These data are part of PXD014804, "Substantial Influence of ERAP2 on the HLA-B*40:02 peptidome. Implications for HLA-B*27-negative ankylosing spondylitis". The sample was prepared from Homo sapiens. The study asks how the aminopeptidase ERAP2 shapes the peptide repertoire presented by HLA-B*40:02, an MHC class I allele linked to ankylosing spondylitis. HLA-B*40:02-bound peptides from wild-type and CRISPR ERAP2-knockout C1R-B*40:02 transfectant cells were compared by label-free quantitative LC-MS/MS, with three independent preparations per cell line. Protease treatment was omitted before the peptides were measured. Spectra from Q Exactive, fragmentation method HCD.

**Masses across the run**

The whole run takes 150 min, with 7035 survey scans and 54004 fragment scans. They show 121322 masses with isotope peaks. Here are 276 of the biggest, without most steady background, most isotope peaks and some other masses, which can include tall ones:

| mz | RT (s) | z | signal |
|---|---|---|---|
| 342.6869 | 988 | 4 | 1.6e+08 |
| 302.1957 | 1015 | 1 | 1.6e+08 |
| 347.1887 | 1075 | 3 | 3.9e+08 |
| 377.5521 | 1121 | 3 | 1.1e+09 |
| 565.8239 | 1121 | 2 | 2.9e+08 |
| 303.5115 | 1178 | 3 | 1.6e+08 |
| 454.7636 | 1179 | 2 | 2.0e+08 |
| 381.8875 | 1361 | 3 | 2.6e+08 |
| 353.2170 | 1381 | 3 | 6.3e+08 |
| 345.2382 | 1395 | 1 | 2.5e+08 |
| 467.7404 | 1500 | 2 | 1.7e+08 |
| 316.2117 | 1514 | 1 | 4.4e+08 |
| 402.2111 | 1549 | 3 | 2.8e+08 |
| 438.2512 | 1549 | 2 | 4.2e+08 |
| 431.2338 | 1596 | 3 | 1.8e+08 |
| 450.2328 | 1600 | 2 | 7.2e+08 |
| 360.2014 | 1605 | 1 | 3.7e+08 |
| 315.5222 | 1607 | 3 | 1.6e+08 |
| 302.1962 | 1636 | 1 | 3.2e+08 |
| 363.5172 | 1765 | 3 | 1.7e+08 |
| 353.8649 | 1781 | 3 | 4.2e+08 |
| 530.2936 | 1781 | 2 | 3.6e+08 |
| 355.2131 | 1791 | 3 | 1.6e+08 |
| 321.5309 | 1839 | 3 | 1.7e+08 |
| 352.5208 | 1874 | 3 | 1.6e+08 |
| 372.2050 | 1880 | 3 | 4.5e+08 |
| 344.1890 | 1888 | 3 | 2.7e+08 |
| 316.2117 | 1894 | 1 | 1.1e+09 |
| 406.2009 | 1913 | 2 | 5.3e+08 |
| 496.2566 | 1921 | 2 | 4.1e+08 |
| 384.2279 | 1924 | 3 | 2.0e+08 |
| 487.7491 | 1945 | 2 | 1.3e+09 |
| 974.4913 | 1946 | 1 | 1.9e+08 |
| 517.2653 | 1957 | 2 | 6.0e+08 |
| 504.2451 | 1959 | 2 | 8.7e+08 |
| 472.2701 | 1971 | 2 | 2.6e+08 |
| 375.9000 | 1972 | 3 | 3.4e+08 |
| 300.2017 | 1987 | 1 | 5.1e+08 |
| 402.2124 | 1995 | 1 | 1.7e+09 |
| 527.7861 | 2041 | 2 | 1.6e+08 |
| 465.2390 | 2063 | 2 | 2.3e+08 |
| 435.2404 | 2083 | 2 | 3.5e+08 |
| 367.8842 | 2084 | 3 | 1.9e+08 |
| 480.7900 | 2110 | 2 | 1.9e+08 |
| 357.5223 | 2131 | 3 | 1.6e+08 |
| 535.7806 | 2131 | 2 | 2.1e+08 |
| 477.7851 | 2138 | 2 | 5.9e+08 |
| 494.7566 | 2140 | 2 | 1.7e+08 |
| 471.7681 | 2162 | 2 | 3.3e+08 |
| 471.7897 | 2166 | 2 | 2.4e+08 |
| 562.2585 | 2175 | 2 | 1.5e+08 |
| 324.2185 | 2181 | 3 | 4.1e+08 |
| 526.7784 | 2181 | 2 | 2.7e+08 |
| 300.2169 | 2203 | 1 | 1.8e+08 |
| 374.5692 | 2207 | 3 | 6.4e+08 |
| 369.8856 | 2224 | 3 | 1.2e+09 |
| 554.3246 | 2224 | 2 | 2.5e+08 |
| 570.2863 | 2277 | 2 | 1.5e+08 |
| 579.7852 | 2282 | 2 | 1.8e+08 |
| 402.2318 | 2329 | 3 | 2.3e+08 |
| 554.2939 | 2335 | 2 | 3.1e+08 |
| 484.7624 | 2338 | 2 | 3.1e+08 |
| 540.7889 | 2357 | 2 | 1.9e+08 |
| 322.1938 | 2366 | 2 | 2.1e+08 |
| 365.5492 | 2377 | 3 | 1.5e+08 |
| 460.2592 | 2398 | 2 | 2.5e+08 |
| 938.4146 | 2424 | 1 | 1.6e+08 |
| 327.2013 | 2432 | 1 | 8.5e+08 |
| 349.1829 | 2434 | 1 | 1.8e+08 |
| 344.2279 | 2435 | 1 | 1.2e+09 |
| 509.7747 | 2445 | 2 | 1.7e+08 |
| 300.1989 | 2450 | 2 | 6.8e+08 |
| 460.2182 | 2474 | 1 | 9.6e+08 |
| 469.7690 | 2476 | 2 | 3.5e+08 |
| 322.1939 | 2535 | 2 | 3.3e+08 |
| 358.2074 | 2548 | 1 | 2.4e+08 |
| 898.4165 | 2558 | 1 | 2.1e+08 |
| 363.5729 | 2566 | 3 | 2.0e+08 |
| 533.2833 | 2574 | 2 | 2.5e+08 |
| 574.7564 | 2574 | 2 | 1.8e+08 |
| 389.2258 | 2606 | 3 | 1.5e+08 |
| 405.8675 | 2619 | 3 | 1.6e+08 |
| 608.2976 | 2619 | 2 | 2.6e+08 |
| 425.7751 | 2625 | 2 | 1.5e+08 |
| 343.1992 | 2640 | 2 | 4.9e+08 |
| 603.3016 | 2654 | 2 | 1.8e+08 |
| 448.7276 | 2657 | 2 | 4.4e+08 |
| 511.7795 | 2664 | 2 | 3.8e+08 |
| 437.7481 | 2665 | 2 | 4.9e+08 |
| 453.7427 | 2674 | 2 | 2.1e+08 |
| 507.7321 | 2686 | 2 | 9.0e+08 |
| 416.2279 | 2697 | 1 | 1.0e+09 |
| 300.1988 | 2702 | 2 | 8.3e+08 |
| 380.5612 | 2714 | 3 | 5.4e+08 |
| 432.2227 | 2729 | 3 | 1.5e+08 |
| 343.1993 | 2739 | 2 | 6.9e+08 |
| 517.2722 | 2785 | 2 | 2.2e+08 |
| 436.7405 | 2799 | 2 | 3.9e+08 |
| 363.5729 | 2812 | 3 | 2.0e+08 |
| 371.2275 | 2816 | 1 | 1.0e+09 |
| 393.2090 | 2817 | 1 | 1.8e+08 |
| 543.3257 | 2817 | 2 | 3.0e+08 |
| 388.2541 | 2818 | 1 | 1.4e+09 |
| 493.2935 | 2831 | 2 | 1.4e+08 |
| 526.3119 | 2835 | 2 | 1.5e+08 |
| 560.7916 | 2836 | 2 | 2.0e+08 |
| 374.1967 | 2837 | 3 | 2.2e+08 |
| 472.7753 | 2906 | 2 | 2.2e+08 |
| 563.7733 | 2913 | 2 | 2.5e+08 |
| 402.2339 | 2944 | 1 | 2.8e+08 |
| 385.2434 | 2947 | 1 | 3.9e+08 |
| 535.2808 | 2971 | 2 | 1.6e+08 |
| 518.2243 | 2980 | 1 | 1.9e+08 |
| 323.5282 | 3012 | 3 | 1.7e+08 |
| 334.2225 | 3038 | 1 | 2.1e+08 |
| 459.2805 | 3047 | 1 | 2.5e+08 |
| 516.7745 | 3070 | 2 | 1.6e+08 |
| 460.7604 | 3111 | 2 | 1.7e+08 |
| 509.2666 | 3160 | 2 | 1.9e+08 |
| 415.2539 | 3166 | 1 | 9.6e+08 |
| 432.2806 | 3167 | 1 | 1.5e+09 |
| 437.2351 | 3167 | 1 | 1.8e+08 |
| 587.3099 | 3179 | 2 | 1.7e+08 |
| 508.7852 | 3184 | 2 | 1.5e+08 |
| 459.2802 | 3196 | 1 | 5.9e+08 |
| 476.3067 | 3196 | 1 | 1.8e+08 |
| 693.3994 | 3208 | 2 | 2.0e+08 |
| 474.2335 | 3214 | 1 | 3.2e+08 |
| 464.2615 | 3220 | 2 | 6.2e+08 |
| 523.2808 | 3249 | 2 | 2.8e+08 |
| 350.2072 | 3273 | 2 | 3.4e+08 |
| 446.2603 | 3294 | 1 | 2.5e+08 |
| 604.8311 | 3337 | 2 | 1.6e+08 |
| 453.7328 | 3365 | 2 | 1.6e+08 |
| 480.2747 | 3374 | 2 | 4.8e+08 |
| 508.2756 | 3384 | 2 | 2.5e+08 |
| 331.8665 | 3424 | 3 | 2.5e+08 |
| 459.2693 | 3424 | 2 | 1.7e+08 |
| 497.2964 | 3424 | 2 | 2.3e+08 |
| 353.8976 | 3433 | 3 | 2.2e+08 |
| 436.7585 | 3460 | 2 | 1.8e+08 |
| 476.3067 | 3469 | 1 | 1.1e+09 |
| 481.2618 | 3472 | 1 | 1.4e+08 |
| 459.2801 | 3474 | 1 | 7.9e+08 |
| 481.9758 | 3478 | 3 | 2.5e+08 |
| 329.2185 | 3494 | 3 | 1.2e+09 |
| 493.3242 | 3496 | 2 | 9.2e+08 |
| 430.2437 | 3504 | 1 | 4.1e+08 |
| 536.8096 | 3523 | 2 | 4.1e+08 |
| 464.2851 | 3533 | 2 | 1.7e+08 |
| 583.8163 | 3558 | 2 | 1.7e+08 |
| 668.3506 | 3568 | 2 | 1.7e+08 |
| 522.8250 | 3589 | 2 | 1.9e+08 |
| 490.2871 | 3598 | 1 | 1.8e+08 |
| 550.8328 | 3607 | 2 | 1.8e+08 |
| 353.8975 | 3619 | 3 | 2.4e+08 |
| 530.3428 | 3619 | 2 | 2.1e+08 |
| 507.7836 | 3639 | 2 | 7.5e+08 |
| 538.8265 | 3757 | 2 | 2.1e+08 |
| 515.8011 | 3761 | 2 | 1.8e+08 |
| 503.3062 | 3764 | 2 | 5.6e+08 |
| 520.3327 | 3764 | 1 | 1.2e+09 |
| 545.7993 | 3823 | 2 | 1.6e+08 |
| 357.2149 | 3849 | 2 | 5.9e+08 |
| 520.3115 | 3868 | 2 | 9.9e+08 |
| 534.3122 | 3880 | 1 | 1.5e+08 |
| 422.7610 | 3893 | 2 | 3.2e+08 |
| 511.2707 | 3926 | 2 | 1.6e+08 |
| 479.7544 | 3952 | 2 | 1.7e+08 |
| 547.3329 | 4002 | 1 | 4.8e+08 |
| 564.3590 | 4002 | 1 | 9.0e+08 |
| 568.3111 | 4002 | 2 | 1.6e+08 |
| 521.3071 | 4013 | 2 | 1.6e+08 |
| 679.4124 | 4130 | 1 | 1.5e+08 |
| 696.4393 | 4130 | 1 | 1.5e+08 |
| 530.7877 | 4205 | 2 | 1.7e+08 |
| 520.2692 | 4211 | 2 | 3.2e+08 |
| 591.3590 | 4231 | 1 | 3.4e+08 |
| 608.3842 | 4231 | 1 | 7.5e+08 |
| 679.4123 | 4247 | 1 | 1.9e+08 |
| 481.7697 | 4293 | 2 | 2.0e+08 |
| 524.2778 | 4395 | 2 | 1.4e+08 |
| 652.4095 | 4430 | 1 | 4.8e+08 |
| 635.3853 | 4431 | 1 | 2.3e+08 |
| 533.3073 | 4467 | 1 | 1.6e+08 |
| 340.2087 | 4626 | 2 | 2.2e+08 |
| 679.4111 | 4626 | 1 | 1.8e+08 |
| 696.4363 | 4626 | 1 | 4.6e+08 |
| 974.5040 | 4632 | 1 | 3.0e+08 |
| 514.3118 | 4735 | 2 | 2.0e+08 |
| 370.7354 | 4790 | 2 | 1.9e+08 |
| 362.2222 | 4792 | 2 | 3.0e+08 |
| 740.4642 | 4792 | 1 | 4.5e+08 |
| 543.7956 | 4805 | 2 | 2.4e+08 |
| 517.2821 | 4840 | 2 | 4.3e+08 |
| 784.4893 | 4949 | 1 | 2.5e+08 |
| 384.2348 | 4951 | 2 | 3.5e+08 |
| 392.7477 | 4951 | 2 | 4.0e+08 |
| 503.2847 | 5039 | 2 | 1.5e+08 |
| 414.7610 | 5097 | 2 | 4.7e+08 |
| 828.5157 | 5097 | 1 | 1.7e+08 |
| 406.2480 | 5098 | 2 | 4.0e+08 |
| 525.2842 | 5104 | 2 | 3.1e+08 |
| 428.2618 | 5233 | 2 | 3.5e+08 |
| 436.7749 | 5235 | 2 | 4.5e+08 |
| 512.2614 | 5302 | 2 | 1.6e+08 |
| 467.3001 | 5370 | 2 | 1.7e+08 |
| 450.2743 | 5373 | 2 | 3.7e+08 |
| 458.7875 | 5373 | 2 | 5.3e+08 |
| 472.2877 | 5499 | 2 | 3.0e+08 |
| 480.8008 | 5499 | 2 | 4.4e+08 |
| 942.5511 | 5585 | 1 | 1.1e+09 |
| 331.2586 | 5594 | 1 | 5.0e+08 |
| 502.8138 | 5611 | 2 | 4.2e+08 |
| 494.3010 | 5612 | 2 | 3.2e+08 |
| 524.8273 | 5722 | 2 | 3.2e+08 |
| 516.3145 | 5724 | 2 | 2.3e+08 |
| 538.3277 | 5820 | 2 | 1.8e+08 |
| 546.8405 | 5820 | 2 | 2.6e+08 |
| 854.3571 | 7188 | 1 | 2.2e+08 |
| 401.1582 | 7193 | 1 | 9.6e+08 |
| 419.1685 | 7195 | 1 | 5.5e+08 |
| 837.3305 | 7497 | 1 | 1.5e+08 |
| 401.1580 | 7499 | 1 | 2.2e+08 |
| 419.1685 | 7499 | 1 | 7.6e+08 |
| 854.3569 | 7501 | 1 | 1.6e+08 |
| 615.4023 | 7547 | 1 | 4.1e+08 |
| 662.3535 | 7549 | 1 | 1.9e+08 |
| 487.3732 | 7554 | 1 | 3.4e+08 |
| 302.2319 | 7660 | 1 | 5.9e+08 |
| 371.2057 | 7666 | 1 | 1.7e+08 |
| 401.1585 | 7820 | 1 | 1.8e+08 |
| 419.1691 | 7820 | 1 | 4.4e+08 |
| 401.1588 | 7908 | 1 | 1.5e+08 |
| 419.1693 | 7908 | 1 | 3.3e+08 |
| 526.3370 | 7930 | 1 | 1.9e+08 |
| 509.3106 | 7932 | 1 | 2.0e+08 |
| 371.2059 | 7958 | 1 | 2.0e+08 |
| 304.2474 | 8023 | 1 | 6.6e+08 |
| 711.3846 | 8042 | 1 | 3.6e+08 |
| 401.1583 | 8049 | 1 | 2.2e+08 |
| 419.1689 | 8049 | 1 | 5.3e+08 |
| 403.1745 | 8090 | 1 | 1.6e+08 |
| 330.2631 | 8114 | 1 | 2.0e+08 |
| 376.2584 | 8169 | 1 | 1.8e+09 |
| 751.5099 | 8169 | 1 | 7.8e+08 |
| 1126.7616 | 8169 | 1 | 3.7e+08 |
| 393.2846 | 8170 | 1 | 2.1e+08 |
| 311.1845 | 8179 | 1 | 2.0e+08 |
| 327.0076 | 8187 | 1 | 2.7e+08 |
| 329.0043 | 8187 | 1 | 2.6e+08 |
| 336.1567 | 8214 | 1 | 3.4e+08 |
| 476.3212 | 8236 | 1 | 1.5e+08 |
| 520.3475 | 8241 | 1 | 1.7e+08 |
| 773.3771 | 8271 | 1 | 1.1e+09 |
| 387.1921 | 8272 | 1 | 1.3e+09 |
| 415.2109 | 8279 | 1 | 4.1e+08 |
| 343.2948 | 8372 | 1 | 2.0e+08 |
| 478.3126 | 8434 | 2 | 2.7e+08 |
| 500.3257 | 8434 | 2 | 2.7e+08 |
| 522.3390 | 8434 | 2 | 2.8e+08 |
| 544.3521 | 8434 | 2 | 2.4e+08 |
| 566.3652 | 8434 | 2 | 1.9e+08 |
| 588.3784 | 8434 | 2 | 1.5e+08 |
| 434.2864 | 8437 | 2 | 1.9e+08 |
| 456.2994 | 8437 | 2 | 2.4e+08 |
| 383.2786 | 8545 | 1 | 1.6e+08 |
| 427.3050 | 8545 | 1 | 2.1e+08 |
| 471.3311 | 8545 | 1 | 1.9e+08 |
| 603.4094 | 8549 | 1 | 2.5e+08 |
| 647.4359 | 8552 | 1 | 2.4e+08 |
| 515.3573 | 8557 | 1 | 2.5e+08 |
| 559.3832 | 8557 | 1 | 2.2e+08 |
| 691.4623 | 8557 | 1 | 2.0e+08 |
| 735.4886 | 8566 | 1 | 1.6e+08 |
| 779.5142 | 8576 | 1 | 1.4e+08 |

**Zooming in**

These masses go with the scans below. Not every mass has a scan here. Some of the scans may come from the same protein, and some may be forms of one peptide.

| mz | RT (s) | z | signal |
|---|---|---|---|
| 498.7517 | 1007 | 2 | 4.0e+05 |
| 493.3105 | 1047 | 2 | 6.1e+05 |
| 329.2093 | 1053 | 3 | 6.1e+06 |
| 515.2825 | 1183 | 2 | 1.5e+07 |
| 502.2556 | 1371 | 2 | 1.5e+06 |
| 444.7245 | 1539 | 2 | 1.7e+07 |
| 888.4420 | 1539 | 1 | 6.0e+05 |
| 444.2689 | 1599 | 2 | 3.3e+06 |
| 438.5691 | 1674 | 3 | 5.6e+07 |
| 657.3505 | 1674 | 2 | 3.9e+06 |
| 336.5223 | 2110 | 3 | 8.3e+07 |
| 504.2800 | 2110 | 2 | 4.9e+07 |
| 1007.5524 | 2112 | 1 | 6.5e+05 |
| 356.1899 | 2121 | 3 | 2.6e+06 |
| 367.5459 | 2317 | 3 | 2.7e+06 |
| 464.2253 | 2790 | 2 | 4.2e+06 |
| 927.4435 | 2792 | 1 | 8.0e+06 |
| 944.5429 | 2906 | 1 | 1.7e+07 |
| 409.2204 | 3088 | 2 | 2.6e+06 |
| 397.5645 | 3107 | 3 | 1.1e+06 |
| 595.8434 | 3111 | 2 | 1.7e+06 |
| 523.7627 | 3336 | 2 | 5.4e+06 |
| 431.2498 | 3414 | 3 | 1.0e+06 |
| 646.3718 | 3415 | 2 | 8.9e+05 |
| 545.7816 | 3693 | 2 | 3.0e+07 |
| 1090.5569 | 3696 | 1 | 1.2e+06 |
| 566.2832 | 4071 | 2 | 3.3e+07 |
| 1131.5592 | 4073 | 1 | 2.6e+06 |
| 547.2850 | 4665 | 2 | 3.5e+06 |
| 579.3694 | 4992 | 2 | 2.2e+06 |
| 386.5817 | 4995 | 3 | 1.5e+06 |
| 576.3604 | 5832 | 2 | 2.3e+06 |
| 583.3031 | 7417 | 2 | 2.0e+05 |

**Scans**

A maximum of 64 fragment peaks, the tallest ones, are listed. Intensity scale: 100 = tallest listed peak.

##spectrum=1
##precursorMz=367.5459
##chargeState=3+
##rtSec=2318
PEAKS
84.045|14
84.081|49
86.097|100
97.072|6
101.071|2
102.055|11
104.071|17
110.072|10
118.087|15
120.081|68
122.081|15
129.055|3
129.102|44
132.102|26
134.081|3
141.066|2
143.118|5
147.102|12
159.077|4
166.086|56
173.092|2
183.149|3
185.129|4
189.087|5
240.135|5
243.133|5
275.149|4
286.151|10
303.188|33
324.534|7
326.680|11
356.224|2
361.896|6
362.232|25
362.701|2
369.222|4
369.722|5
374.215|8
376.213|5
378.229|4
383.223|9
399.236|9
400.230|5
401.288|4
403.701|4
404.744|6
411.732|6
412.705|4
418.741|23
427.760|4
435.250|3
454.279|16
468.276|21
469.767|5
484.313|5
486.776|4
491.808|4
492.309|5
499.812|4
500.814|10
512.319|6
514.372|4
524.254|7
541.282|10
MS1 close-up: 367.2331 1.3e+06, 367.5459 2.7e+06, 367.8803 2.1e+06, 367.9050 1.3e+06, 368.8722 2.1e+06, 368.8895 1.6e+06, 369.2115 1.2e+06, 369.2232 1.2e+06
Peak identities:
m/z 166.086: y1 +F
m/z 286.151: b2 +RE
m/z 524.254: b4 +TH
m/z 326.680: b5^2 +K
m/z 383.223: b6^2 +I
m/z 418.741: b7^2 +A
m/z 468.276: b8^2 +V
m/z 399.236: y7-18^2
m/z 374.215: b6-18^2
m/z 185.129: IA internal
m/z 84.045: imm(E-18)
m/z 84.081: imm(K-17)
m/z 86.097: imm(L/I)
m/z 102.055: imm(E)
m/z 110.072: imm(H)
m/z 120.081: imm(F)
Proposed sequence: RETHKIAVF - confident

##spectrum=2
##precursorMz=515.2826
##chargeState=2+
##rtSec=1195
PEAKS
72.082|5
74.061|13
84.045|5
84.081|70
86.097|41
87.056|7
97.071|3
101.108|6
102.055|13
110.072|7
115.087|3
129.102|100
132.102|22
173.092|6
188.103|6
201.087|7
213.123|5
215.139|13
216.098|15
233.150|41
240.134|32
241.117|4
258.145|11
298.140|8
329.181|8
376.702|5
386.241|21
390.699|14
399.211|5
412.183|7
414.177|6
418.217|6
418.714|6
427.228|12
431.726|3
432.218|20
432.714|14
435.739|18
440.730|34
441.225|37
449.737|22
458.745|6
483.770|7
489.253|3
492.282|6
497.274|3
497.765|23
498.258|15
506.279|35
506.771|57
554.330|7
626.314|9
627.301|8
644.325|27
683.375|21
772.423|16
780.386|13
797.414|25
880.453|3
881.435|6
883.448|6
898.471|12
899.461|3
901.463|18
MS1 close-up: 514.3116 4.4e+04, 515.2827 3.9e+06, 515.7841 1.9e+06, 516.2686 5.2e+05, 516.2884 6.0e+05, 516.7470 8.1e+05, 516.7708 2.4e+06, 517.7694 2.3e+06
Peak identities:
m/z 132.102: y1 +L
m/z 233.150: y2 +T
m/z 644.325: y6
m/z 772.423: y7 +K
m/z 901.463: y8 +E
m/z 258.145: b2 +KE
m/z 386.241: b3 +K
m/z 554.330: b5 +PA
m/z 683.375: b6 +E
m/z 797.414: b7 +N
m/z 399.211: b7^2
m/z 898.471: b8 +T
m/z 449.737: b8^2
m/z 215.139: y2-18
m/z 329.181: y3-18
m/z 626.314: y6-18
m/z 627.301: y6-17
m/z 883.448: y8-18
m/z 240.134: b2-18
m/z 241.117: b2-17
m/z 780.386: b7-17
m/z 390.699: b7-17^2
m/z 880.453: b8-18
m/z 881.435: b8-17
m/z 440.730: b8-18^2
m/z 441.225: b8-17^2
m/z 101.108: a1
m/z 506.279: precursor-18^2
m/z 506.771: precursor-17^2
m/z 173.092: AE-28 internal
m/z 188.103: NT-28 internal
m/z 201.087: AE internal
m/z 216.098: NT internal
m/z 298.140: PAE internal
m/z 412.183: PAEN internal
m/z 74.061: imm(T)
m/z 84.045: imm(E-18)
m/z 84.081: imm(K-17)
m/z 86.097: imm(L/I)
m/z 87.056: imm(N)
m/z 102.055: imm(E)
Proposed sequence: KEKPAENTL - confident

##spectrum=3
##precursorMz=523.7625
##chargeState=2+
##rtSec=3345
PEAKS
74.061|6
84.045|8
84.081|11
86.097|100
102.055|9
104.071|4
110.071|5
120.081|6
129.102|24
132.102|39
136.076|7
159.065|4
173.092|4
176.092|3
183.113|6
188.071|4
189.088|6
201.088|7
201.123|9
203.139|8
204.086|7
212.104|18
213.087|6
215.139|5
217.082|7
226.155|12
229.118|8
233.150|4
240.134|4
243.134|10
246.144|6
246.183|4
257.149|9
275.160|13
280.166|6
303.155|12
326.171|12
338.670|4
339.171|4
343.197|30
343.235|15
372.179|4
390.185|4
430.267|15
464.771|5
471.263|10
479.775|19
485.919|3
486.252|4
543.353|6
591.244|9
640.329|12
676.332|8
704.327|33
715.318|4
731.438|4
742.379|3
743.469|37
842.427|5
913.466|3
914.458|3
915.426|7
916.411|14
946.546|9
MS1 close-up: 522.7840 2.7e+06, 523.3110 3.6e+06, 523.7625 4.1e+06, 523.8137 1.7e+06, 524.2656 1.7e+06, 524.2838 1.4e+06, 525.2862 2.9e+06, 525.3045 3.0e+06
Peak identities:
m/z 132.102: y1 +L
m/z 246.144: y2 +N
m/z 343.197: y3 +P
m/z 591.244: b5
m/z 704.327: b6 +I
m/z 915.426: b8 +PN
m/z 229.118: y2-17
m/z 326.171: y3-17
m/z 240.134: b2-18
m/z 640.329: b6-64
m/z 676.332: a6
m/z 84.045: imm(E-18)
m/z 84.081: imm(K-17)
m/z 86.097: imm(L/I)
m/z 102.055: imm(E)
Proposed sequence: KEGM[Oxidation]EIPNL - confident

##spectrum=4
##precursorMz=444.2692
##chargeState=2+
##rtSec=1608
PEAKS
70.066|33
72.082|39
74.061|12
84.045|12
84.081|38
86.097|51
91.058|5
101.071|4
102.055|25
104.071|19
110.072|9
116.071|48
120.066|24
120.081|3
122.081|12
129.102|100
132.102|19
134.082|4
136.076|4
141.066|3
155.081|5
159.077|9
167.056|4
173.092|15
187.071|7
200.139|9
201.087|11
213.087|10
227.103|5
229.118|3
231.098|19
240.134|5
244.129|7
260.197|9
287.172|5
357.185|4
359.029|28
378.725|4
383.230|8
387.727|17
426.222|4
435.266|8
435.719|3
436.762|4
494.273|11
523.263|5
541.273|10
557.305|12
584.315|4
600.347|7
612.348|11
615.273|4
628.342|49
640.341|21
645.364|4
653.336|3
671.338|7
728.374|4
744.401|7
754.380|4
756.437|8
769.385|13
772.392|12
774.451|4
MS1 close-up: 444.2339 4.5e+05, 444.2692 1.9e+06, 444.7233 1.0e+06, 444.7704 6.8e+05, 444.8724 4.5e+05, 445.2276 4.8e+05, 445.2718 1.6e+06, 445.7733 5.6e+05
Peak identities:
m/z 132.102: y1 +L
m/z 260.197: y2 +K
m/z 201.087: b2 +AE
m/z 357.185: b3 +R
m/z 557.305: b5 +TV
m/z 628.342: b6 +A
m/z 756.437: b7 +K
m/z 378.725: b7^2
m/z 173.092: a2
m/z 600.347: a6
m/z 435.266: precursor-18^2
m/z 72.082: imm(V)
m/z 74.061: imm(T)
m/z 84.045: imm(E-18)
m/z 84.081: imm(K-17)
m/z 86.097: imm(L/I)
m/z 102.055: imm(E)
Proposed sequence: AERTVAKL - likely

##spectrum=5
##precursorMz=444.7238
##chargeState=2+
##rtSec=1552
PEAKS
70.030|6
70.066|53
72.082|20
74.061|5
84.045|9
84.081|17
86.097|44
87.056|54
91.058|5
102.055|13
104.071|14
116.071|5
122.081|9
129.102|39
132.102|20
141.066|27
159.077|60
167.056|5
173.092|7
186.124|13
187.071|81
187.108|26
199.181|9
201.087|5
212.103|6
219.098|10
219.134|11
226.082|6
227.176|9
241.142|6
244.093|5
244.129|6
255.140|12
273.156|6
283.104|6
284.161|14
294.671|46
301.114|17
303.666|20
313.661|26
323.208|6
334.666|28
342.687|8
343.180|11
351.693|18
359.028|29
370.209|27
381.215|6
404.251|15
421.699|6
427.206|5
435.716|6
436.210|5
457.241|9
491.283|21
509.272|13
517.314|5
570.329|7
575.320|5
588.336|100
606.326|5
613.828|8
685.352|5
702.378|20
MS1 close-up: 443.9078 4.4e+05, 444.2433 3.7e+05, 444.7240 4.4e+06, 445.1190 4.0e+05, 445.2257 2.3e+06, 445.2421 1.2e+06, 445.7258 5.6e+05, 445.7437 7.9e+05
Peak identities:
m/z 132.102: y1 +L
m/z 219.134: y2 +S
m/z 404.251: y4 +GK
m/z 491.283: y5 +S
m/z 588.336: y6 +P
m/z 294.671: y6^2
m/z 702.378: y7 +N
m/z 351.693: y7^2
m/z 187.071: b2 +GE
m/z 301.114: b3 +N
m/z 570.329: y6-18
m/z 685.352: y7-17
m/z 342.687: y7-18^2
m/z 343.180: y7-17^2
m/z 283.104: b3-18
m/z 159.077: a2
m/z 435.716: precursor-18^2
m/z 436.210: precursor-17^2
m/z 186.124: GK internal
m/z 212.103: NP internal
m/z 226.082: EN-18 internal
m/z 244.093: EN internal
m/z 273.156: SGK internal
m/z 370.209: PSGK internal
m/z 457.241: PSGKS internal
m/z 70.066: imm(P)
m/z 84.045: imm(E-18)
m/z 84.081: imm(K-17)
m/z 86.097: imm(L/I)
m/z 87.056: imm(N)
m/z 102.055: imm(E)
Proposed sequence: GENPSGKSL - confident

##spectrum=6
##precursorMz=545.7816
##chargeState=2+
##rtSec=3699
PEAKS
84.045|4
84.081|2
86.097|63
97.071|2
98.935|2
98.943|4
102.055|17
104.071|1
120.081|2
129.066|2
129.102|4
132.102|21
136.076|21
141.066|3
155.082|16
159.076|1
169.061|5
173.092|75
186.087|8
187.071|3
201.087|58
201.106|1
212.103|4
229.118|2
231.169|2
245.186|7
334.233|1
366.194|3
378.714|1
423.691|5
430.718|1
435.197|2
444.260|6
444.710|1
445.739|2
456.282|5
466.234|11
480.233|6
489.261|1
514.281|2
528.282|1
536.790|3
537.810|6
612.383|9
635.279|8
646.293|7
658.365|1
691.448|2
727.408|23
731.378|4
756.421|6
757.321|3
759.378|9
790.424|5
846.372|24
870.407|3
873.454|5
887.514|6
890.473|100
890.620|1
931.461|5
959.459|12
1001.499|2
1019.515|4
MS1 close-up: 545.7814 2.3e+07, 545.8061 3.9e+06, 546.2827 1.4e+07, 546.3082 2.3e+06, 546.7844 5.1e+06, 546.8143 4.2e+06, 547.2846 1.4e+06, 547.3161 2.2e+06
Peak identities:
m/z 132.102: y1 +L
m/z 245.186: y2 +L
m/z 456.282: y4 +PN
m/z 612.383: y5 +R
m/z 727.408: y6 +D
m/z 890.473: y7 +Y
m/z 445.739: y7^2
m/z 1019.515: y8 +E
m/z 201.087: b2 +AE
m/z 635.279: b5 +YDR
m/z 846.372: b7 +PN
m/z 423.691: b7^2
m/z 959.459: b8 +L
m/z 480.233: b8^2
m/z 873.454: y7-17
m/z 1001.499: y8-18
m/z 173.092: a2
m/z 931.461: a8
m/z 212.103: PN internal
m/z 435.197: YDR internal
m/z 84.045: imm(E-18)
m/z 86.097: imm(L/I)
m/z 102.055: imm(E)
m/z 136.076: imm(Y)
Proposed sequence: AEYDRPNLL - confident

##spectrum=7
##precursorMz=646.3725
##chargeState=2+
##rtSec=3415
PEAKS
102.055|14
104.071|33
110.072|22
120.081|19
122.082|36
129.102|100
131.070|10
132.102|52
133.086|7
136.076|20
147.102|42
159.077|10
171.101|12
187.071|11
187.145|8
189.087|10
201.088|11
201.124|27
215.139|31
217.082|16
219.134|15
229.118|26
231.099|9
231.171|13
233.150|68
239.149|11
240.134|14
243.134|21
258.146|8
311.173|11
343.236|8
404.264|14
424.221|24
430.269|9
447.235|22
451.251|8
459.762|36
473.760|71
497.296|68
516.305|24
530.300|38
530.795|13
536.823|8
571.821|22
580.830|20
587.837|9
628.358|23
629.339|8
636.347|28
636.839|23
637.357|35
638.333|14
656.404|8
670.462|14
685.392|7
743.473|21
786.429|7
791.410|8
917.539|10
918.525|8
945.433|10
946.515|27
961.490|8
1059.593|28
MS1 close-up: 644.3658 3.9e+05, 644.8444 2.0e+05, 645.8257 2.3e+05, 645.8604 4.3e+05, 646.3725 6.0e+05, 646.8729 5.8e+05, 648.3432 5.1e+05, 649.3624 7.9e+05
Peak identities:
m/z 132.102: y1 +L
m/z 233.150: y2 +T
m/z 656.404: y6
m/z 258.146: b2 +KE
m/z 636.347: b5 +IQH
m/z 424.221: b7^2 +PN
m/z 946.515: b8 +V
m/z 473.760: b8^2
m/z 1059.593: b9 +I
m/z 530.300: b9^2
m/z 580.830: b10^2 +T
m/z 215.139: y2-18
m/z 240.134: b2-18
m/z 571.821: b10-18^2
m/z 343.236: a3
m/z 637.357: precursor-18^2
m/z 311.173: PNV internal
m/z 102.055: imm(E)
m/z 110.072: imm(H)
Proposed sequence: KEIQHPNVITL - confident

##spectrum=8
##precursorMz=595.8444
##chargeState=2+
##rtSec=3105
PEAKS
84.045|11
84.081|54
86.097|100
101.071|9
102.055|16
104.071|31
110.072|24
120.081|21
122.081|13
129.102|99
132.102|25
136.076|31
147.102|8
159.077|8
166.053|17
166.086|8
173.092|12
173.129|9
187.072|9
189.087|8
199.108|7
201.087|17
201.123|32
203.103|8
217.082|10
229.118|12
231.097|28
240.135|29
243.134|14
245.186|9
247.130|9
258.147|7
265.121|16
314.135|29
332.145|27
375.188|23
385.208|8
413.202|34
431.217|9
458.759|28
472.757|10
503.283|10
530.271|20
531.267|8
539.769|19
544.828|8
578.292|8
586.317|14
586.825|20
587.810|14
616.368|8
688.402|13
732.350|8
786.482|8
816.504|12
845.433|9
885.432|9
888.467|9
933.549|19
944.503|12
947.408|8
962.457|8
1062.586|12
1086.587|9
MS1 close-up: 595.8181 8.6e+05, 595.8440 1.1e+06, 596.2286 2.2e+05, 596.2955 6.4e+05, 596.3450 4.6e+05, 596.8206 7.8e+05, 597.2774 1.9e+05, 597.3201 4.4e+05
Peak identities:
m/z 375.188: y4
m/z 503.283: y5 +K
m/z 616.368: y6 +L
m/z 786.482: y8 +GL
m/z 933.549: y9 +F
m/z 1062.586: y10 +E
m/z 258.147: b2 +KE
m/z 688.402: b6
m/z 816.504: b7 +K
m/z 159.077: y2-18
m/z 458.759: y9-17^2
m/z 240.135: b2-18
m/z 84.045: imm(E-18)
m/z 84.081: imm(K-17)
m/z 86.097: imm(L/I)
m/z 102.055: imm(E)
m/z 120.081: imm(F)
Proposed sequence: KEFGLLKPTSA - confident

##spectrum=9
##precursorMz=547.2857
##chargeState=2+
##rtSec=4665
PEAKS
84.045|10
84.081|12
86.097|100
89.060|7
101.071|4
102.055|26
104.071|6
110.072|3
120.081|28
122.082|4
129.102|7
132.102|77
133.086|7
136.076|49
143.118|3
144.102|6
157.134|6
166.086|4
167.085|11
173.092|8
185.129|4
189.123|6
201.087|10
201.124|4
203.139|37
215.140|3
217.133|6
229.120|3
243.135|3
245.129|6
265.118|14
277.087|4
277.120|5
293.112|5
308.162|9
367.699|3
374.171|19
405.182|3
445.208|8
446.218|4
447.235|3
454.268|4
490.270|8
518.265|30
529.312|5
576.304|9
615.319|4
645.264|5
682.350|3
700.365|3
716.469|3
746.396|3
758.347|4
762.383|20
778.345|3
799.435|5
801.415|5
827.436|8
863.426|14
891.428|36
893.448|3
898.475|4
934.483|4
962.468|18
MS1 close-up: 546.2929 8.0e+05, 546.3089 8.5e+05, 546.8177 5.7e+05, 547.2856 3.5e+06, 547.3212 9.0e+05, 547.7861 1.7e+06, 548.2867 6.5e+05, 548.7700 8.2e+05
Peak identities:
m/z 132.102: y1 +L
m/z 203.139: y2 +A
m/z 576.304: y5 +PFE
m/z 405.182: b3 +KEM[Oxidation]
m/z 518.265: b4 +I
m/z 615.319: b5 +P
m/z 308.162: b5^2
m/z 762.383: b6 +F
m/z 891.428: b7 +E
m/z 446.218: b7^2
m/z 962.468: b8 +A
m/z 185.129: y2-18
m/z 454.268: b4-64
m/z 827.436: b7-64
m/z 490.270: a4
m/z 173.092: EA-28 internal
m/z 201.087: EA internal
m/z 217.133: PF-28 internal
m/z 245.129: PF internal
m/z 277.087: EM[Oxidation] internal
m/z 277.120: FE internal
m/z 374.171: PFE internal
m/z 445.208: PFEA internal
m/z 84.045: imm(E-18)
m/z 84.081: imm(K-17)
m/z 86.097: imm(L/I)
m/z 102.055: imm(E)
m/z 120.081: imm(F)
Proposed sequence: KEM[Oxidation]IPFEAL - confident

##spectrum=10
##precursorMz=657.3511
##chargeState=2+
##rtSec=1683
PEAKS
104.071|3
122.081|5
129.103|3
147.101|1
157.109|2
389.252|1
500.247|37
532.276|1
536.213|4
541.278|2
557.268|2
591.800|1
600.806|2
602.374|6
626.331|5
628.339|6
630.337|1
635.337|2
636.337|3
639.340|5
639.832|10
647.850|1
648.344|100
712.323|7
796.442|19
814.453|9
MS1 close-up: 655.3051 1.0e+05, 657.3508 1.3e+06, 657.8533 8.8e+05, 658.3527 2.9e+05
Peak identities:
m/z 389.252: y3 +RTL
m/z 602.374: y5 +GR
m/z 814.453: y7 +PD
m/z 500.247: b4
m/z 712.323: b6 +PD
m/z 541.278: b9^2 +GRR
m/z 591.800: b10^2 +T
m/z 796.442: y7-18
m/z 532.276: b9-18^2
m/z 648.344: precursor-18^2
Proposed sequence: REVDPDGRRTL - confident

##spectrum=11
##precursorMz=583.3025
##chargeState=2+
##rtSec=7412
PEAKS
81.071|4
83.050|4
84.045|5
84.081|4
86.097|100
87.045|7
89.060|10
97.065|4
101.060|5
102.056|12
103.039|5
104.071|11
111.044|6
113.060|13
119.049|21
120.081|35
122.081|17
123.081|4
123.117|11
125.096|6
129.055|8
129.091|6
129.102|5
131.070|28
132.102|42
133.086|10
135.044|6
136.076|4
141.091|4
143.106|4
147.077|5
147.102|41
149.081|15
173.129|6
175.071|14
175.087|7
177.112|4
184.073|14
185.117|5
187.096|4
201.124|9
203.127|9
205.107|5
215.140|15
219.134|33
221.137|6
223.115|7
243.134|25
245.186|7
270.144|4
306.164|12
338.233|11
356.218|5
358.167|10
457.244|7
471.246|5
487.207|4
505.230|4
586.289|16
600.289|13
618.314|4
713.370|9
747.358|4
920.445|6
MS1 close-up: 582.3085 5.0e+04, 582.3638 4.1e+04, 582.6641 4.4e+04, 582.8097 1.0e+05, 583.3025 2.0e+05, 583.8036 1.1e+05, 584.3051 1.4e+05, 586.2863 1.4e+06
Peak identities:
m/z 132.102: y1 +L
m/z 219.134: y2 +S
m/z 306.164: y3 +S
m/z 243.134: b2 +LE
m/z 356.218: b3 +I
m/z 600.289: b5 +ED
m/z 713.370: b6 +L
m/z 201.124: y2-18
m/z 215.140: a2
m/z 471.246: IEDL internal
m/z 487.207: EIED internal
m/z 505.230: EDLF internal
m/z 84.045: imm(E-18)
m/z 86.097: imm(L/I)
m/z 102.056: imm(E)
m/z 120.081: imm(F)
Proposed sequence: LEIEDLFSSL - confident

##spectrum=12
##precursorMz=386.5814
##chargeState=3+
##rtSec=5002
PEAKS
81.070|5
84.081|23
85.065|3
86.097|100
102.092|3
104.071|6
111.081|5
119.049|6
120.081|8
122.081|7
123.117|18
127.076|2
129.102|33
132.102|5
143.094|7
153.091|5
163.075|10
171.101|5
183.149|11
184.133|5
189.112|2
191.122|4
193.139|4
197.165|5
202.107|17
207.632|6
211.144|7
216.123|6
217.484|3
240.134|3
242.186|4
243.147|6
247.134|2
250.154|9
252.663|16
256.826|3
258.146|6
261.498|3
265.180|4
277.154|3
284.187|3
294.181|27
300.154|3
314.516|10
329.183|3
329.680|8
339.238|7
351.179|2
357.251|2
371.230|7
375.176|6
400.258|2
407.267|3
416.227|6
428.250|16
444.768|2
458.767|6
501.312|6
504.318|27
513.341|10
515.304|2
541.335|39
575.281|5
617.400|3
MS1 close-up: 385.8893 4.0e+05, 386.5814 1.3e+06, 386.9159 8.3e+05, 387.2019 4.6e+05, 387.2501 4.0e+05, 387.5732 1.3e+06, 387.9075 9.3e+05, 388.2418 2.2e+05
Peak identities:
m/z 294.181: y2 +KF
m/z 407.267: y3 +I
m/z 504.318: y4 +P
m/z 252.663: y4^2
m/z 617.400: y5 +L
m/z 258.146: b2 +KE
m/z 329.183: b3 +A
m/z 428.250: b4 +V
m/z 541.335: b5 +I
m/z 277.154: y2-17
m/z 240.134: b2-18
m/z 400.258: a4
m/z 513.341: a5
m/z 183.149: LP-28 internal
m/z 211.144: LP internal
m/z 242.186: IK internal
m/z 300.154: EAV internal
m/z 339.238: PIK internal
m/z 84.081: imm(K-17)
m/z 86.097: imm(L/I)
m/z 120.081: imm(F)
Proposed sequence: KEAVILPIKF - confident

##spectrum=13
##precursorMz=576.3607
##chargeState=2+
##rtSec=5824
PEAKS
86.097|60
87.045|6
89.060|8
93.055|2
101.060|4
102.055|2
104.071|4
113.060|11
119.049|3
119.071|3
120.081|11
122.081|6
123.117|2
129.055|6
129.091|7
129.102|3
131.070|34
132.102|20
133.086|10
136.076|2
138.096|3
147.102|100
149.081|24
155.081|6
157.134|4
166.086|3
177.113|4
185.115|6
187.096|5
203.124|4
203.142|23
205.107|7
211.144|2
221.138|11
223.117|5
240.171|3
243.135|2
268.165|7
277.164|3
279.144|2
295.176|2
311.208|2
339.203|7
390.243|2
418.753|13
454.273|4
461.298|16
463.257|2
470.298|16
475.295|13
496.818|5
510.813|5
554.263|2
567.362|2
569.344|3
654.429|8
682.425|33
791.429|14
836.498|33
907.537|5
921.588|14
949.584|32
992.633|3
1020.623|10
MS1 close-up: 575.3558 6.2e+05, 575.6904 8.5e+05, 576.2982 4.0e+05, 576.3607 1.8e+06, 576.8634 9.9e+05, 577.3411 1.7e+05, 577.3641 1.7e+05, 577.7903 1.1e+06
Peak identities:
m/z 132.102: y1 +L
m/z 203.142: y2 +A
m/z 470.298: y5 +PGL
m/z 243.135: b2 +LE
m/z 569.344: b5 +RLG
m/z 682.425: b6 +L
m/z 390.243: b7^2 +P
m/z 836.498: b8 +G
m/z 418.753: b8^2
m/z 949.584: b9 +L
m/z 475.295: b9^2
m/z 1020.623: b10 +A
m/z 510.813: b10^2
m/z 654.429: a6
m/z 921.588: a9
m/z 567.362: precursor-18^2
m/z 268.165: GLP internal
m/z 339.203: PGLA internal
m/z 86.097: imm(L/I)
m/z 102.055: imm(E)
Proposed sequence: LERLGLPGLAL - confident

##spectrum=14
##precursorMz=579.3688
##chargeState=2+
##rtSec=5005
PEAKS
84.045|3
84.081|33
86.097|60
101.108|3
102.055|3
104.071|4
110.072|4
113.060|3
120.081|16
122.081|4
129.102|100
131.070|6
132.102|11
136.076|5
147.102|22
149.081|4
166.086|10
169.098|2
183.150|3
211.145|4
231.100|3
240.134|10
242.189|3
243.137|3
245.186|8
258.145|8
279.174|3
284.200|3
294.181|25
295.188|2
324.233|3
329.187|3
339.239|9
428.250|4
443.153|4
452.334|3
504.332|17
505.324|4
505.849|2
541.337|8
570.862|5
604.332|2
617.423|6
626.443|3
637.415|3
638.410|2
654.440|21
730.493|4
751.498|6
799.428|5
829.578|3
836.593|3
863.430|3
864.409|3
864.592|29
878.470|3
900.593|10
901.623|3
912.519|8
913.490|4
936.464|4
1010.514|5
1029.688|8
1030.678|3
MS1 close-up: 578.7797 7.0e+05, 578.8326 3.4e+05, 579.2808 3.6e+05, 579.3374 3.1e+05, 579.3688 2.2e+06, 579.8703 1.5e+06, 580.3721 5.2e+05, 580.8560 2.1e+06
The same neutral mass as scan 12, at another charge and at about the same time. Recurring here: that scan's b2, b4, b5 and y2.
Peak identities:
m/z 166.086: y1 +F
m/z 294.181: y2 +K
m/z 730.493: y6
m/z 900.593: y8 +AV
m/z 258.145: b2 +KE
m/z 428.250: b4 +AV
m/z 541.337: b5 +I
m/z 240.134: b2-18
m/z 101.108: a1
m/z 339.239: PIK internal
m/z 84.045: imm(E-18)
m/z 84.081: imm(K-17)
m/z 86.097: imm(L/I)
m/z 102.055: imm(E)
m/z 120.081: imm(F)
Proposed sequence: KEAVILPIKF - confident

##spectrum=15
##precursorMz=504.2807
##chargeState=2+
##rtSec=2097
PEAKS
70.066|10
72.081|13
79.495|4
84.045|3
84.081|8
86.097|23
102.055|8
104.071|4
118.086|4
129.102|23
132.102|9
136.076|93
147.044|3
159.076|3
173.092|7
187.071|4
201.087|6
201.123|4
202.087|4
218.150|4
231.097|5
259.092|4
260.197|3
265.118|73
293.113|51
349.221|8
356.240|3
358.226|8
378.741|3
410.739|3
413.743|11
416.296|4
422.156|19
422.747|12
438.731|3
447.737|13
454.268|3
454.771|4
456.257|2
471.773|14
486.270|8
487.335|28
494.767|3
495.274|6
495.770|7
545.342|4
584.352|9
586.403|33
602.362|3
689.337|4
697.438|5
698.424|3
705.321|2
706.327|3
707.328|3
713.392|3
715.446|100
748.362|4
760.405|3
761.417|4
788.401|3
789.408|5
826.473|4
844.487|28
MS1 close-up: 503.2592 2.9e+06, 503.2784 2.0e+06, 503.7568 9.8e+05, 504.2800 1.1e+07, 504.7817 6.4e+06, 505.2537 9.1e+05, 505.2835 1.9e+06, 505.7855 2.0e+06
Peak identities:
m/z 132.102: y1 +L
m/z 260.197: y2 +K
m/z 416.296: y3 +R
m/z 487.335: y4 +A
m/z 586.403: y5 +V
m/z 715.446: y6 +E
m/z 358.226: y6^2
m/z 844.487: y7 +E
m/z 422.747: y7^2
m/z 293.113: b2 +YE
m/z 422.156: b3 +E
m/z 748.362: b6 +VAR
m/z 438.731: b7^2 +K
m/z 697.438: y6-18
m/z 698.424: y6-17
m/z 349.221: y6-18^2
m/z 826.473: y7-18
m/z 413.743: y7-18^2
m/z 265.118: a2
m/z 495.274: precursor-18^2
m/z 495.770: precursor-17^2
m/z 231.097: EE-28 internal
m/z 259.092: EE internal
m/z 356.240: ARK internal
m/z 456.257: EVAR internal
m/z 72.081: imm(V)
m/z 84.045: imm(E-18)
m/z 84.081: imm(K-17)
m/z 86.097: imm(L/I)
m/z 102.055: imm(E)
m/z 136.076: imm(Y)
Proposed sequence: YEEVARKL - confident

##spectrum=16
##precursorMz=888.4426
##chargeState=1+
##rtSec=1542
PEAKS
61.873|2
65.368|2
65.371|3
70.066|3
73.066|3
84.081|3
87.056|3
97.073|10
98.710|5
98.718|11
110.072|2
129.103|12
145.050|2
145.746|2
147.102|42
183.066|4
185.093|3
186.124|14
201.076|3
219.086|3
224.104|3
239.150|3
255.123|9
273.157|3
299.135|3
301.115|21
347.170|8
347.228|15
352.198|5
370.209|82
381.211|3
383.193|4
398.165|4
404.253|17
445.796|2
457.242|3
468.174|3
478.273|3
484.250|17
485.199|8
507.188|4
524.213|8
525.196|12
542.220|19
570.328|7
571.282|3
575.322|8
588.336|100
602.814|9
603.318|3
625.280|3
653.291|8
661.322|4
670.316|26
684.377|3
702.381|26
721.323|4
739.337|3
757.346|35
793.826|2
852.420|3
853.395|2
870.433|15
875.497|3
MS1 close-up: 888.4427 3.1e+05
Same neutral mass as scan 5, in a different charge state and at about the same time. Recurring here: that scan's b3, y4, y6 and y7.
Peak identities:
m/z 347.228: y3 +KSL
m/z 404.253: y4 +G
m/z 588.336: y6 +PS
m/z 702.381: y7 +N
m/z 301.115: b3 +GEN
m/z 398.165: b4 +P
m/z 485.199: b5 +S
m/z 542.220: b6 +G
m/z 670.316: b7 +K
m/z 757.346: b8 +S
m/z 570.328: y6-18
m/z 684.377: y7-18
m/z 468.174: b5-17
m/z 524.213: b6-18
m/z 525.196: b6-17
m/z 653.291: b7-17
m/z 739.337: b8-18
m/z 870.433: precursor-18
m/z 185.093: PS internal
m/z 186.124: GK internal
m/z 273.157: SGK internal
m/z 299.135: NPS internal
m/z 370.209: PSGK internal
m/z 457.242: PSGKS internal
m/z 70.066: imm(P)
m/z 84.081: imm(K-17)
m/z 87.056: imm(N)
Proposed sequence: GENPSGKSL - confident

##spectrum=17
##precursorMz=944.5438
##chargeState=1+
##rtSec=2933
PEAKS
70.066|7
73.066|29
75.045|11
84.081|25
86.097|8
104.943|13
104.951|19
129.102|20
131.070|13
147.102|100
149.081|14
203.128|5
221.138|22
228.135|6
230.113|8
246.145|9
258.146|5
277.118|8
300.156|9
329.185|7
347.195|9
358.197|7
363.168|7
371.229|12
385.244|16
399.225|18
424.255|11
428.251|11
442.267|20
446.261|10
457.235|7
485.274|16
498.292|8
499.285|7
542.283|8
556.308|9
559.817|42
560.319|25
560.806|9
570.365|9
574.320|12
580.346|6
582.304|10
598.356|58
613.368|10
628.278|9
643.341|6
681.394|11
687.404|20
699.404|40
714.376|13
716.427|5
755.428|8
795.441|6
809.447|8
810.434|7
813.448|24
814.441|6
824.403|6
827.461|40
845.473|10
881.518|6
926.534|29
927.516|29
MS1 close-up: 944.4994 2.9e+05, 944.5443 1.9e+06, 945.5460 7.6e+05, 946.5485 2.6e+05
Peak identities:
m/z 246.145: y2 +QV
m/z 347.195: y3 +T
m/z 574.320: y6 +GGL
m/z 687.404: y7 +I
m/z 258.146: b2 +KE
m/z 371.229: b3 +I
m/z 428.251: b4 +G
m/z 485.274: b5 +G
m/z 598.356: b6 +L
m/z 699.404: b7 +T
m/z 827.461: b8 +Q
m/z 228.135: y2-18
m/z 329.185: y3-18
m/z 442.267: y4-18
m/z 499.285: y5-18
m/z 556.308: y6-18
m/z 580.346: b6-18
m/z 681.394: b7-18
m/z 809.447: b8-18
m/z 810.434: b8-17
m/z 570.365: a6
m/z 926.534: precursor-18
m/z 927.516: precursor-17
m/z 300.156: EIG internal
m/z 84.081: imm(K-17)
m/z 86.097: imm(L/I)
Proposed sequence: KEIGGLTQV - probable

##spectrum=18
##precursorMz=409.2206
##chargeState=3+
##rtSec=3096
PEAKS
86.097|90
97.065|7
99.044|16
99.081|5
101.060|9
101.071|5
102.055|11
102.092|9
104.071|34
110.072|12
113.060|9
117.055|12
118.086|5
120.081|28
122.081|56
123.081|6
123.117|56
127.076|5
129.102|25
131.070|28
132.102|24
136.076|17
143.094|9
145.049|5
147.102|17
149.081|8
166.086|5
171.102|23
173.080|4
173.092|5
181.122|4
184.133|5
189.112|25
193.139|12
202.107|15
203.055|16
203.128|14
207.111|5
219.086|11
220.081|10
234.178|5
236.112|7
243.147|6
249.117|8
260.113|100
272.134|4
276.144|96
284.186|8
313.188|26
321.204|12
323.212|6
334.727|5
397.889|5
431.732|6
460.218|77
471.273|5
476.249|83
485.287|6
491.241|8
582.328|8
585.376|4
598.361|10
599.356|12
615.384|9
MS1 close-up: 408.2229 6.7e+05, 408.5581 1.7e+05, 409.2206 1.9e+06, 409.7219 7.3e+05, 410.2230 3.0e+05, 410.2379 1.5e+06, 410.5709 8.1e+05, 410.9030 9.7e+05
Peak identities: nothing assigned
Proposed sequence: no reliable match

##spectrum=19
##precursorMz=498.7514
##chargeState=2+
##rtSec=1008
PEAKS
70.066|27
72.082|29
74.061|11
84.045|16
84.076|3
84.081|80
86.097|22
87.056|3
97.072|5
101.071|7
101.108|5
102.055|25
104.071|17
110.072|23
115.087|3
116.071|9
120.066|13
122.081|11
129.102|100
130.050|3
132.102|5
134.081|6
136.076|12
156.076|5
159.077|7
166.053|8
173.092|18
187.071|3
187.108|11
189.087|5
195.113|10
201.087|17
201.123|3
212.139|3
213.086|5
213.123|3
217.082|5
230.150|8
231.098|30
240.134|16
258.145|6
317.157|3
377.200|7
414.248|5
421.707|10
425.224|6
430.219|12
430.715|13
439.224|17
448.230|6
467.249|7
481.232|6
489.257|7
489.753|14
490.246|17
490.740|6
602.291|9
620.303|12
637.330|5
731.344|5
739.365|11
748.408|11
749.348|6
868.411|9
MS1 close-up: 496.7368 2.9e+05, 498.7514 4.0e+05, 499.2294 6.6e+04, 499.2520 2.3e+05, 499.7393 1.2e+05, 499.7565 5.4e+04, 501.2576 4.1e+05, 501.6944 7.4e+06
Peak identities:
m/z 120.066: y1 +T
m/z 377.200: y3 +KE
m/z 739.365: y6 +FNT
m/z 868.411: y7 +E
m/z 258.145: b2 +KE
m/z 620.303: b5 +FNT
m/z 748.408: b6 +K
m/z 439.224: b7^2 +E
m/z 102.055: y1-18
m/z 231.098: y2-18
m/z 240.134: b2-18
m/z 602.291: b5-18
m/z 430.219: b7-18^2
m/z 430.715: b7-17^2
m/z 101.108: a1
m/z 230.150: a2
m/z 489.753: precursor-18^2
m/z 490.246: precursor-17^2
m/z 74.061: imm(T)
m/z 84.045: imm(E-18)
m/z 84.081: imm(K-17)
m/z 87.056: imm(N)
Proposed sequence: KEFNTKET - confident

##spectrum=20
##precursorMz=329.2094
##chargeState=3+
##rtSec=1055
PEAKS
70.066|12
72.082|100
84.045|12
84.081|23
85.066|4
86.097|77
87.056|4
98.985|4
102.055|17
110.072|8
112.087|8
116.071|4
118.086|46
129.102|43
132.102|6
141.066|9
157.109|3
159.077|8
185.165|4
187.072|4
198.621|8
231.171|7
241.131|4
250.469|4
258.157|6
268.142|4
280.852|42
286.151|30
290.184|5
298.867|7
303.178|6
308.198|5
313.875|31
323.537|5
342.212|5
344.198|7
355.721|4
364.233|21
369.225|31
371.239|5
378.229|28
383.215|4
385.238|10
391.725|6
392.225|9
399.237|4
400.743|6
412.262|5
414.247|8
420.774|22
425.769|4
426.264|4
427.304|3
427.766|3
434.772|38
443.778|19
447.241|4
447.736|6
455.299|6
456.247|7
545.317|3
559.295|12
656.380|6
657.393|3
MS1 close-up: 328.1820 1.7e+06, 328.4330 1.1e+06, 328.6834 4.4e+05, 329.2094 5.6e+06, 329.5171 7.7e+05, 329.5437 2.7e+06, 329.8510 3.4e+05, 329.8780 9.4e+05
Peak identities:
m/z 118.086: y1 +V
m/z 231.171: y2 +L
m/z 286.151: b2 +RE
m/z 414.247: b3 +K
m/z 656.380: b6 +GGK
m/z 378.229: b7^2 +V
m/z 434.772: b8^2 +L
m/z 268.142: b2-18
m/z 198.621: b3-18^2
m/z 369.225: b7-18^2
m/z 425.769: b8-18^2
m/z 426.264: b8-17^2
m/z 258.157: a2
m/z 323.537: precursor-17^3
m/z 342.212: GGKV internal
m/z 371.239: KGGK internal
m/z 72.082: imm(V)
m/z 84.045: imm(E-18)
m/z 84.081: imm(K-17)
m/z 86.097: imm(L/I)
m/z 102.055: imm(E)
m/z 112.087: imm(R-17)
Proposed sequence: REKGGKVLV - confident

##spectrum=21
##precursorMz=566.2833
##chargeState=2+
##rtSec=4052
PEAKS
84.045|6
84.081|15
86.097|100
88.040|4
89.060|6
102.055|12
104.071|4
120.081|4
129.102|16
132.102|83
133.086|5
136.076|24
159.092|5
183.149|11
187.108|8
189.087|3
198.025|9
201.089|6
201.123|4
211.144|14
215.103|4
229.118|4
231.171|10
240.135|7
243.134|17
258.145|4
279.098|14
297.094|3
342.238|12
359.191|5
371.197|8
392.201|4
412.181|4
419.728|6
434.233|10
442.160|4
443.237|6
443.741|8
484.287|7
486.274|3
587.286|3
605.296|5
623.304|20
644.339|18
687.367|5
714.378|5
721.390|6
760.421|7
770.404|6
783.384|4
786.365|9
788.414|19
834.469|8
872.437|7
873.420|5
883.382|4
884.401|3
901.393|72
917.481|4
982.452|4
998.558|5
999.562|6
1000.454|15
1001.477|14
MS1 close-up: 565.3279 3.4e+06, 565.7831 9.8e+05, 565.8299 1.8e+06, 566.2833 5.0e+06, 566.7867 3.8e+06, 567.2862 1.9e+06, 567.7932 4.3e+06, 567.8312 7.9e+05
Peak identities:
m/z 132.102: y1 +L
m/z 231.171: y2 +V
m/z 258.145: b2 +KE
m/z 359.191: b3 +T
m/z 623.304: b5 +TY
m/z 786.365: b6 +Y
m/z 901.393: b7 +D
m/z 1000.454: b8 +V
m/z 240.135: b2-18
m/z 605.296: b5-18
m/z 883.382: b7-18
m/z 982.452: b8-18
m/z 187.108: DV-28 internal
m/z 215.103: DV internal
m/z 279.098: YD internal
m/z 442.160: YYD internal
m/z 84.045: imm(E-18)
m/z 84.081: imm(K-17)
m/z 86.097: imm(L/I)
m/z 88.040: imm(D)
m/z 102.055: imm(E)
m/z 136.076: imm(Y)
Proposed sequence: KETTYYDVL - confident

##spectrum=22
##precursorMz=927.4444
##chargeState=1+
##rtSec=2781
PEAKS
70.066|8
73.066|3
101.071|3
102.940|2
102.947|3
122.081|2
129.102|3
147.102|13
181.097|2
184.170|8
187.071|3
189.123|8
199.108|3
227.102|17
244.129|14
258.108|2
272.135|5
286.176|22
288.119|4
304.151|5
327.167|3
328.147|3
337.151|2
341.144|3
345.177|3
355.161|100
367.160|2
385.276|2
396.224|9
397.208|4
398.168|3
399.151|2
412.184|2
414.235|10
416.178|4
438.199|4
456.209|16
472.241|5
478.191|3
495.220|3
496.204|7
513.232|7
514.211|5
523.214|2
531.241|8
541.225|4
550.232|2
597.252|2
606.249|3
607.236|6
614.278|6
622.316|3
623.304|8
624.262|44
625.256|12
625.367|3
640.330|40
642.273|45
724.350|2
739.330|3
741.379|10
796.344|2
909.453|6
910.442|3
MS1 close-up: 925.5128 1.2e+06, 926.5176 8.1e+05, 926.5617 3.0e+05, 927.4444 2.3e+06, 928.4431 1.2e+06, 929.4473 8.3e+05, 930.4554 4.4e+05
Peak identities:
m/z 189.123: y2 +GL
m/z 286.176: y3 +P
m/z 414.235: y4 +Q
m/z 640.330: y6 +PE
m/z 741.379: y7 +T
m/z 187.071: b2 +GE
m/z 288.119: b3 +T
m/z 514.211: b5 +PE
m/z 642.273: b6 +Q
m/z 739.330: b7 +P
m/z 796.344: b8 +G
m/z 396.224: y4-18
m/z 397.208: y4-17
m/z 622.316: y6-18
m/z 623.304: y6-17
m/z 724.350: y7-17
m/z 367.160: b4-18
m/z 496.204: b5-18
m/z 624.262: b6-18
m/z 614.278: a6
m/z 181.097: TP-18 internal
m/z 199.108: TP internal
m/z 227.102: PE internal
m/z 258.108: EQ internal
m/z 328.147: ETP internal
m/z 337.151: PEQ-18 internal
m/z 355.161: PEQ internal
m/z 412.184: EQPG internal
m/z 456.209: TPEQ internal
m/z 70.066: imm(P)
m/z 101.071: imm(Q)
Proposed sequence: GETPEQPGL - confident

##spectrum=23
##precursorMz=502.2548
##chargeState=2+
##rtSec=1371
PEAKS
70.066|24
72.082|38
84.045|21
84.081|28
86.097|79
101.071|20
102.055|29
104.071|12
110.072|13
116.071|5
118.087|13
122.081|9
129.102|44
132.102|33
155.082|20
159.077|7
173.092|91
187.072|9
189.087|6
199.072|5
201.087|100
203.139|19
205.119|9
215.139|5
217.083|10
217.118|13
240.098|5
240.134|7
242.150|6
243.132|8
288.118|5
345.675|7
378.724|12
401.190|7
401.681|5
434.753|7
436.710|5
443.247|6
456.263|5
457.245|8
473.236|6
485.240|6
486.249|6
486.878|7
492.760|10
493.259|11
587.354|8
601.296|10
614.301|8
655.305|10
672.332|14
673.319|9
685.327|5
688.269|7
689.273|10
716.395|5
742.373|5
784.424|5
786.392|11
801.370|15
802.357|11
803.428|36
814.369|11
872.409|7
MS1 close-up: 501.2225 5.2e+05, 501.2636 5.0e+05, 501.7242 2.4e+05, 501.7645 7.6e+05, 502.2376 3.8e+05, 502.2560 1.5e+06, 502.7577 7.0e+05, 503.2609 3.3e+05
Peak identities:
m/z 132.102: y1 +L
m/z 203.139: y2 +A
m/z 587.354: y5 +KQQ
m/z 716.395: y6 +E
m/z 803.428: y7 +S
m/z 201.087: b2 +AE
m/z 288.118: b3 +S
m/z 673.319: b6 +EKQ
m/z 801.370: b7 +Q
m/z 401.190: b7^2
m/z 872.409: b8 +A
m/z 436.710: b8^2
m/z 786.392: y7-17
m/z 655.305: b6-18
m/z 173.092: a2
m/z 493.259: precursor-18^2
m/z 189.087: ES-28 internal
m/z 199.072: ES-18 internal
m/z 217.083: ES internal
m/z 473.236: SEKQ internal
m/z 84.045: imm(E-18)
m/z 84.081: imm(K-17)
m/z 86.097: imm(L/I)
m/z 101.071: imm(Q)
m/z 102.055: imm(E)
Proposed sequence: AESEKQQAL - confident

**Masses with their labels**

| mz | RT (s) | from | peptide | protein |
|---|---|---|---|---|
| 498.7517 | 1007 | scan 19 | KEFNTKET | ZNF638 |
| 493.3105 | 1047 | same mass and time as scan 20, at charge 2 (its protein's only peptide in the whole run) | REKGGKVLV | DUSP5 (rests on one peptide) |
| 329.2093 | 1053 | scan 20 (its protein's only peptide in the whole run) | REKGGKVLV | DUSP5 (rests on one peptide) |
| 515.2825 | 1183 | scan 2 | KEKPAENTL | ZNF638 |
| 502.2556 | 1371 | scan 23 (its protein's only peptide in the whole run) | AESEKQQAL | CROCC (rests on one peptide) |
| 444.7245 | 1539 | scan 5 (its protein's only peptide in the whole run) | GENPSGKSL | TTLL4 (rests on one peptide) |
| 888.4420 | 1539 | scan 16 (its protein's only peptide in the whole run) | GENPSGKSL | TTLL4 (rests on one peptide) |
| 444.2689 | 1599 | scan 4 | AERTVAKL (uncertain) | TPM4, if the peptide is right |
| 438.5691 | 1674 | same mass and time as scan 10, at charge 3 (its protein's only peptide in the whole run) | REVDPDGRRTL | DNM1L (rests on one peptide) |
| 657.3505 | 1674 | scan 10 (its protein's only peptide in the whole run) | REVDPDGRRTL | DNM1L (rests on one peptide) |
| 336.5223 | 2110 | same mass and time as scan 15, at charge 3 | YEEVARKL | TPM4 (or a close relative) |
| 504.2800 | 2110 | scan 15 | YEEVARKL | TPM4 (or a close relative) |
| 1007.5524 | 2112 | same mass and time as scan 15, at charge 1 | YEEVARKL | TPM4 (or a close relative) |
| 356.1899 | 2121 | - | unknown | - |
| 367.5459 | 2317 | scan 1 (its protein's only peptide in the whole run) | RETHKIAVF | RALGAPA1 (or a close relative) (rests on one peptide) |
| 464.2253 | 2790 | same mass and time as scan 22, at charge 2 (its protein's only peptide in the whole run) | GETPEQPGL | EFHD2 (rests on one peptide) |
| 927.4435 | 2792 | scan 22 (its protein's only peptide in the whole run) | GETPEQPGL | EFHD2 (rests on one peptide) |
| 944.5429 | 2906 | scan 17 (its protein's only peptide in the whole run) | KEIGGLTQV | ARID1A (rests on one peptide) |
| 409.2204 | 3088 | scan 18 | unknown | - |
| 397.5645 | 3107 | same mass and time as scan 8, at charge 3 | KEFGLLKPTSA | ZNF638 |
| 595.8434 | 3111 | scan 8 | KEFGLLKPTSA | ZNF638 |
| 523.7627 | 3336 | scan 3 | KEGM[Oxidation]EIPNL | VPS41 |
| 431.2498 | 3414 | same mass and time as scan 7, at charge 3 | KEIQHPNVITL | DAPK1 |
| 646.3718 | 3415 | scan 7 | KEIQHPNVITL | DAPK1 |
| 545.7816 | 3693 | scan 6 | AEYDRPNLL | VPS41 |
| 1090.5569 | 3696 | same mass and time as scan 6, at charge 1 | AEYDRPNLL | VPS41 |
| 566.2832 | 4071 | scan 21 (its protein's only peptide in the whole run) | KETTYYDVL | DNAJA1 (rests on one peptide) |
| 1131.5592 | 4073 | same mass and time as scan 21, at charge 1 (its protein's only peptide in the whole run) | KETTYYDVL | DNAJA1 (rests on one peptide) |
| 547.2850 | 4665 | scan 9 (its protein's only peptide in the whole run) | KEM[Oxidation]IPFEAL | TMEM170A (rests on one peptide) |
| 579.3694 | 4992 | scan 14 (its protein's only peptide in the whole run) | KEAVILPIKF | VPS4A (or a close relative) (rests on one peptide) |
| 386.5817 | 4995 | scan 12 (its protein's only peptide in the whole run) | KEAVILPIKF | VPS4A (or a close relative) (rests on one peptide) |
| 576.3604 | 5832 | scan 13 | LERLGLPGLAL | CYP7B1 |
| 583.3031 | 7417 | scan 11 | LEIEDLFSSL | PALS1 |

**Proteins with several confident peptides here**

- Scans 2, 8 and 19: 3 peptides of Zinc finger protein 638 (ZNF638, Q14966). These scans cover residues 1313-1320, 1350-1358 and 1435-1445 of its 1978 residues.
- Scans 3 and 6: 2 peptides of Vacuolar protein sorting-associated protein 41 homolog (VPS41, P49754). These scans cover residues 621-629 and 731-739 of its 854 residues.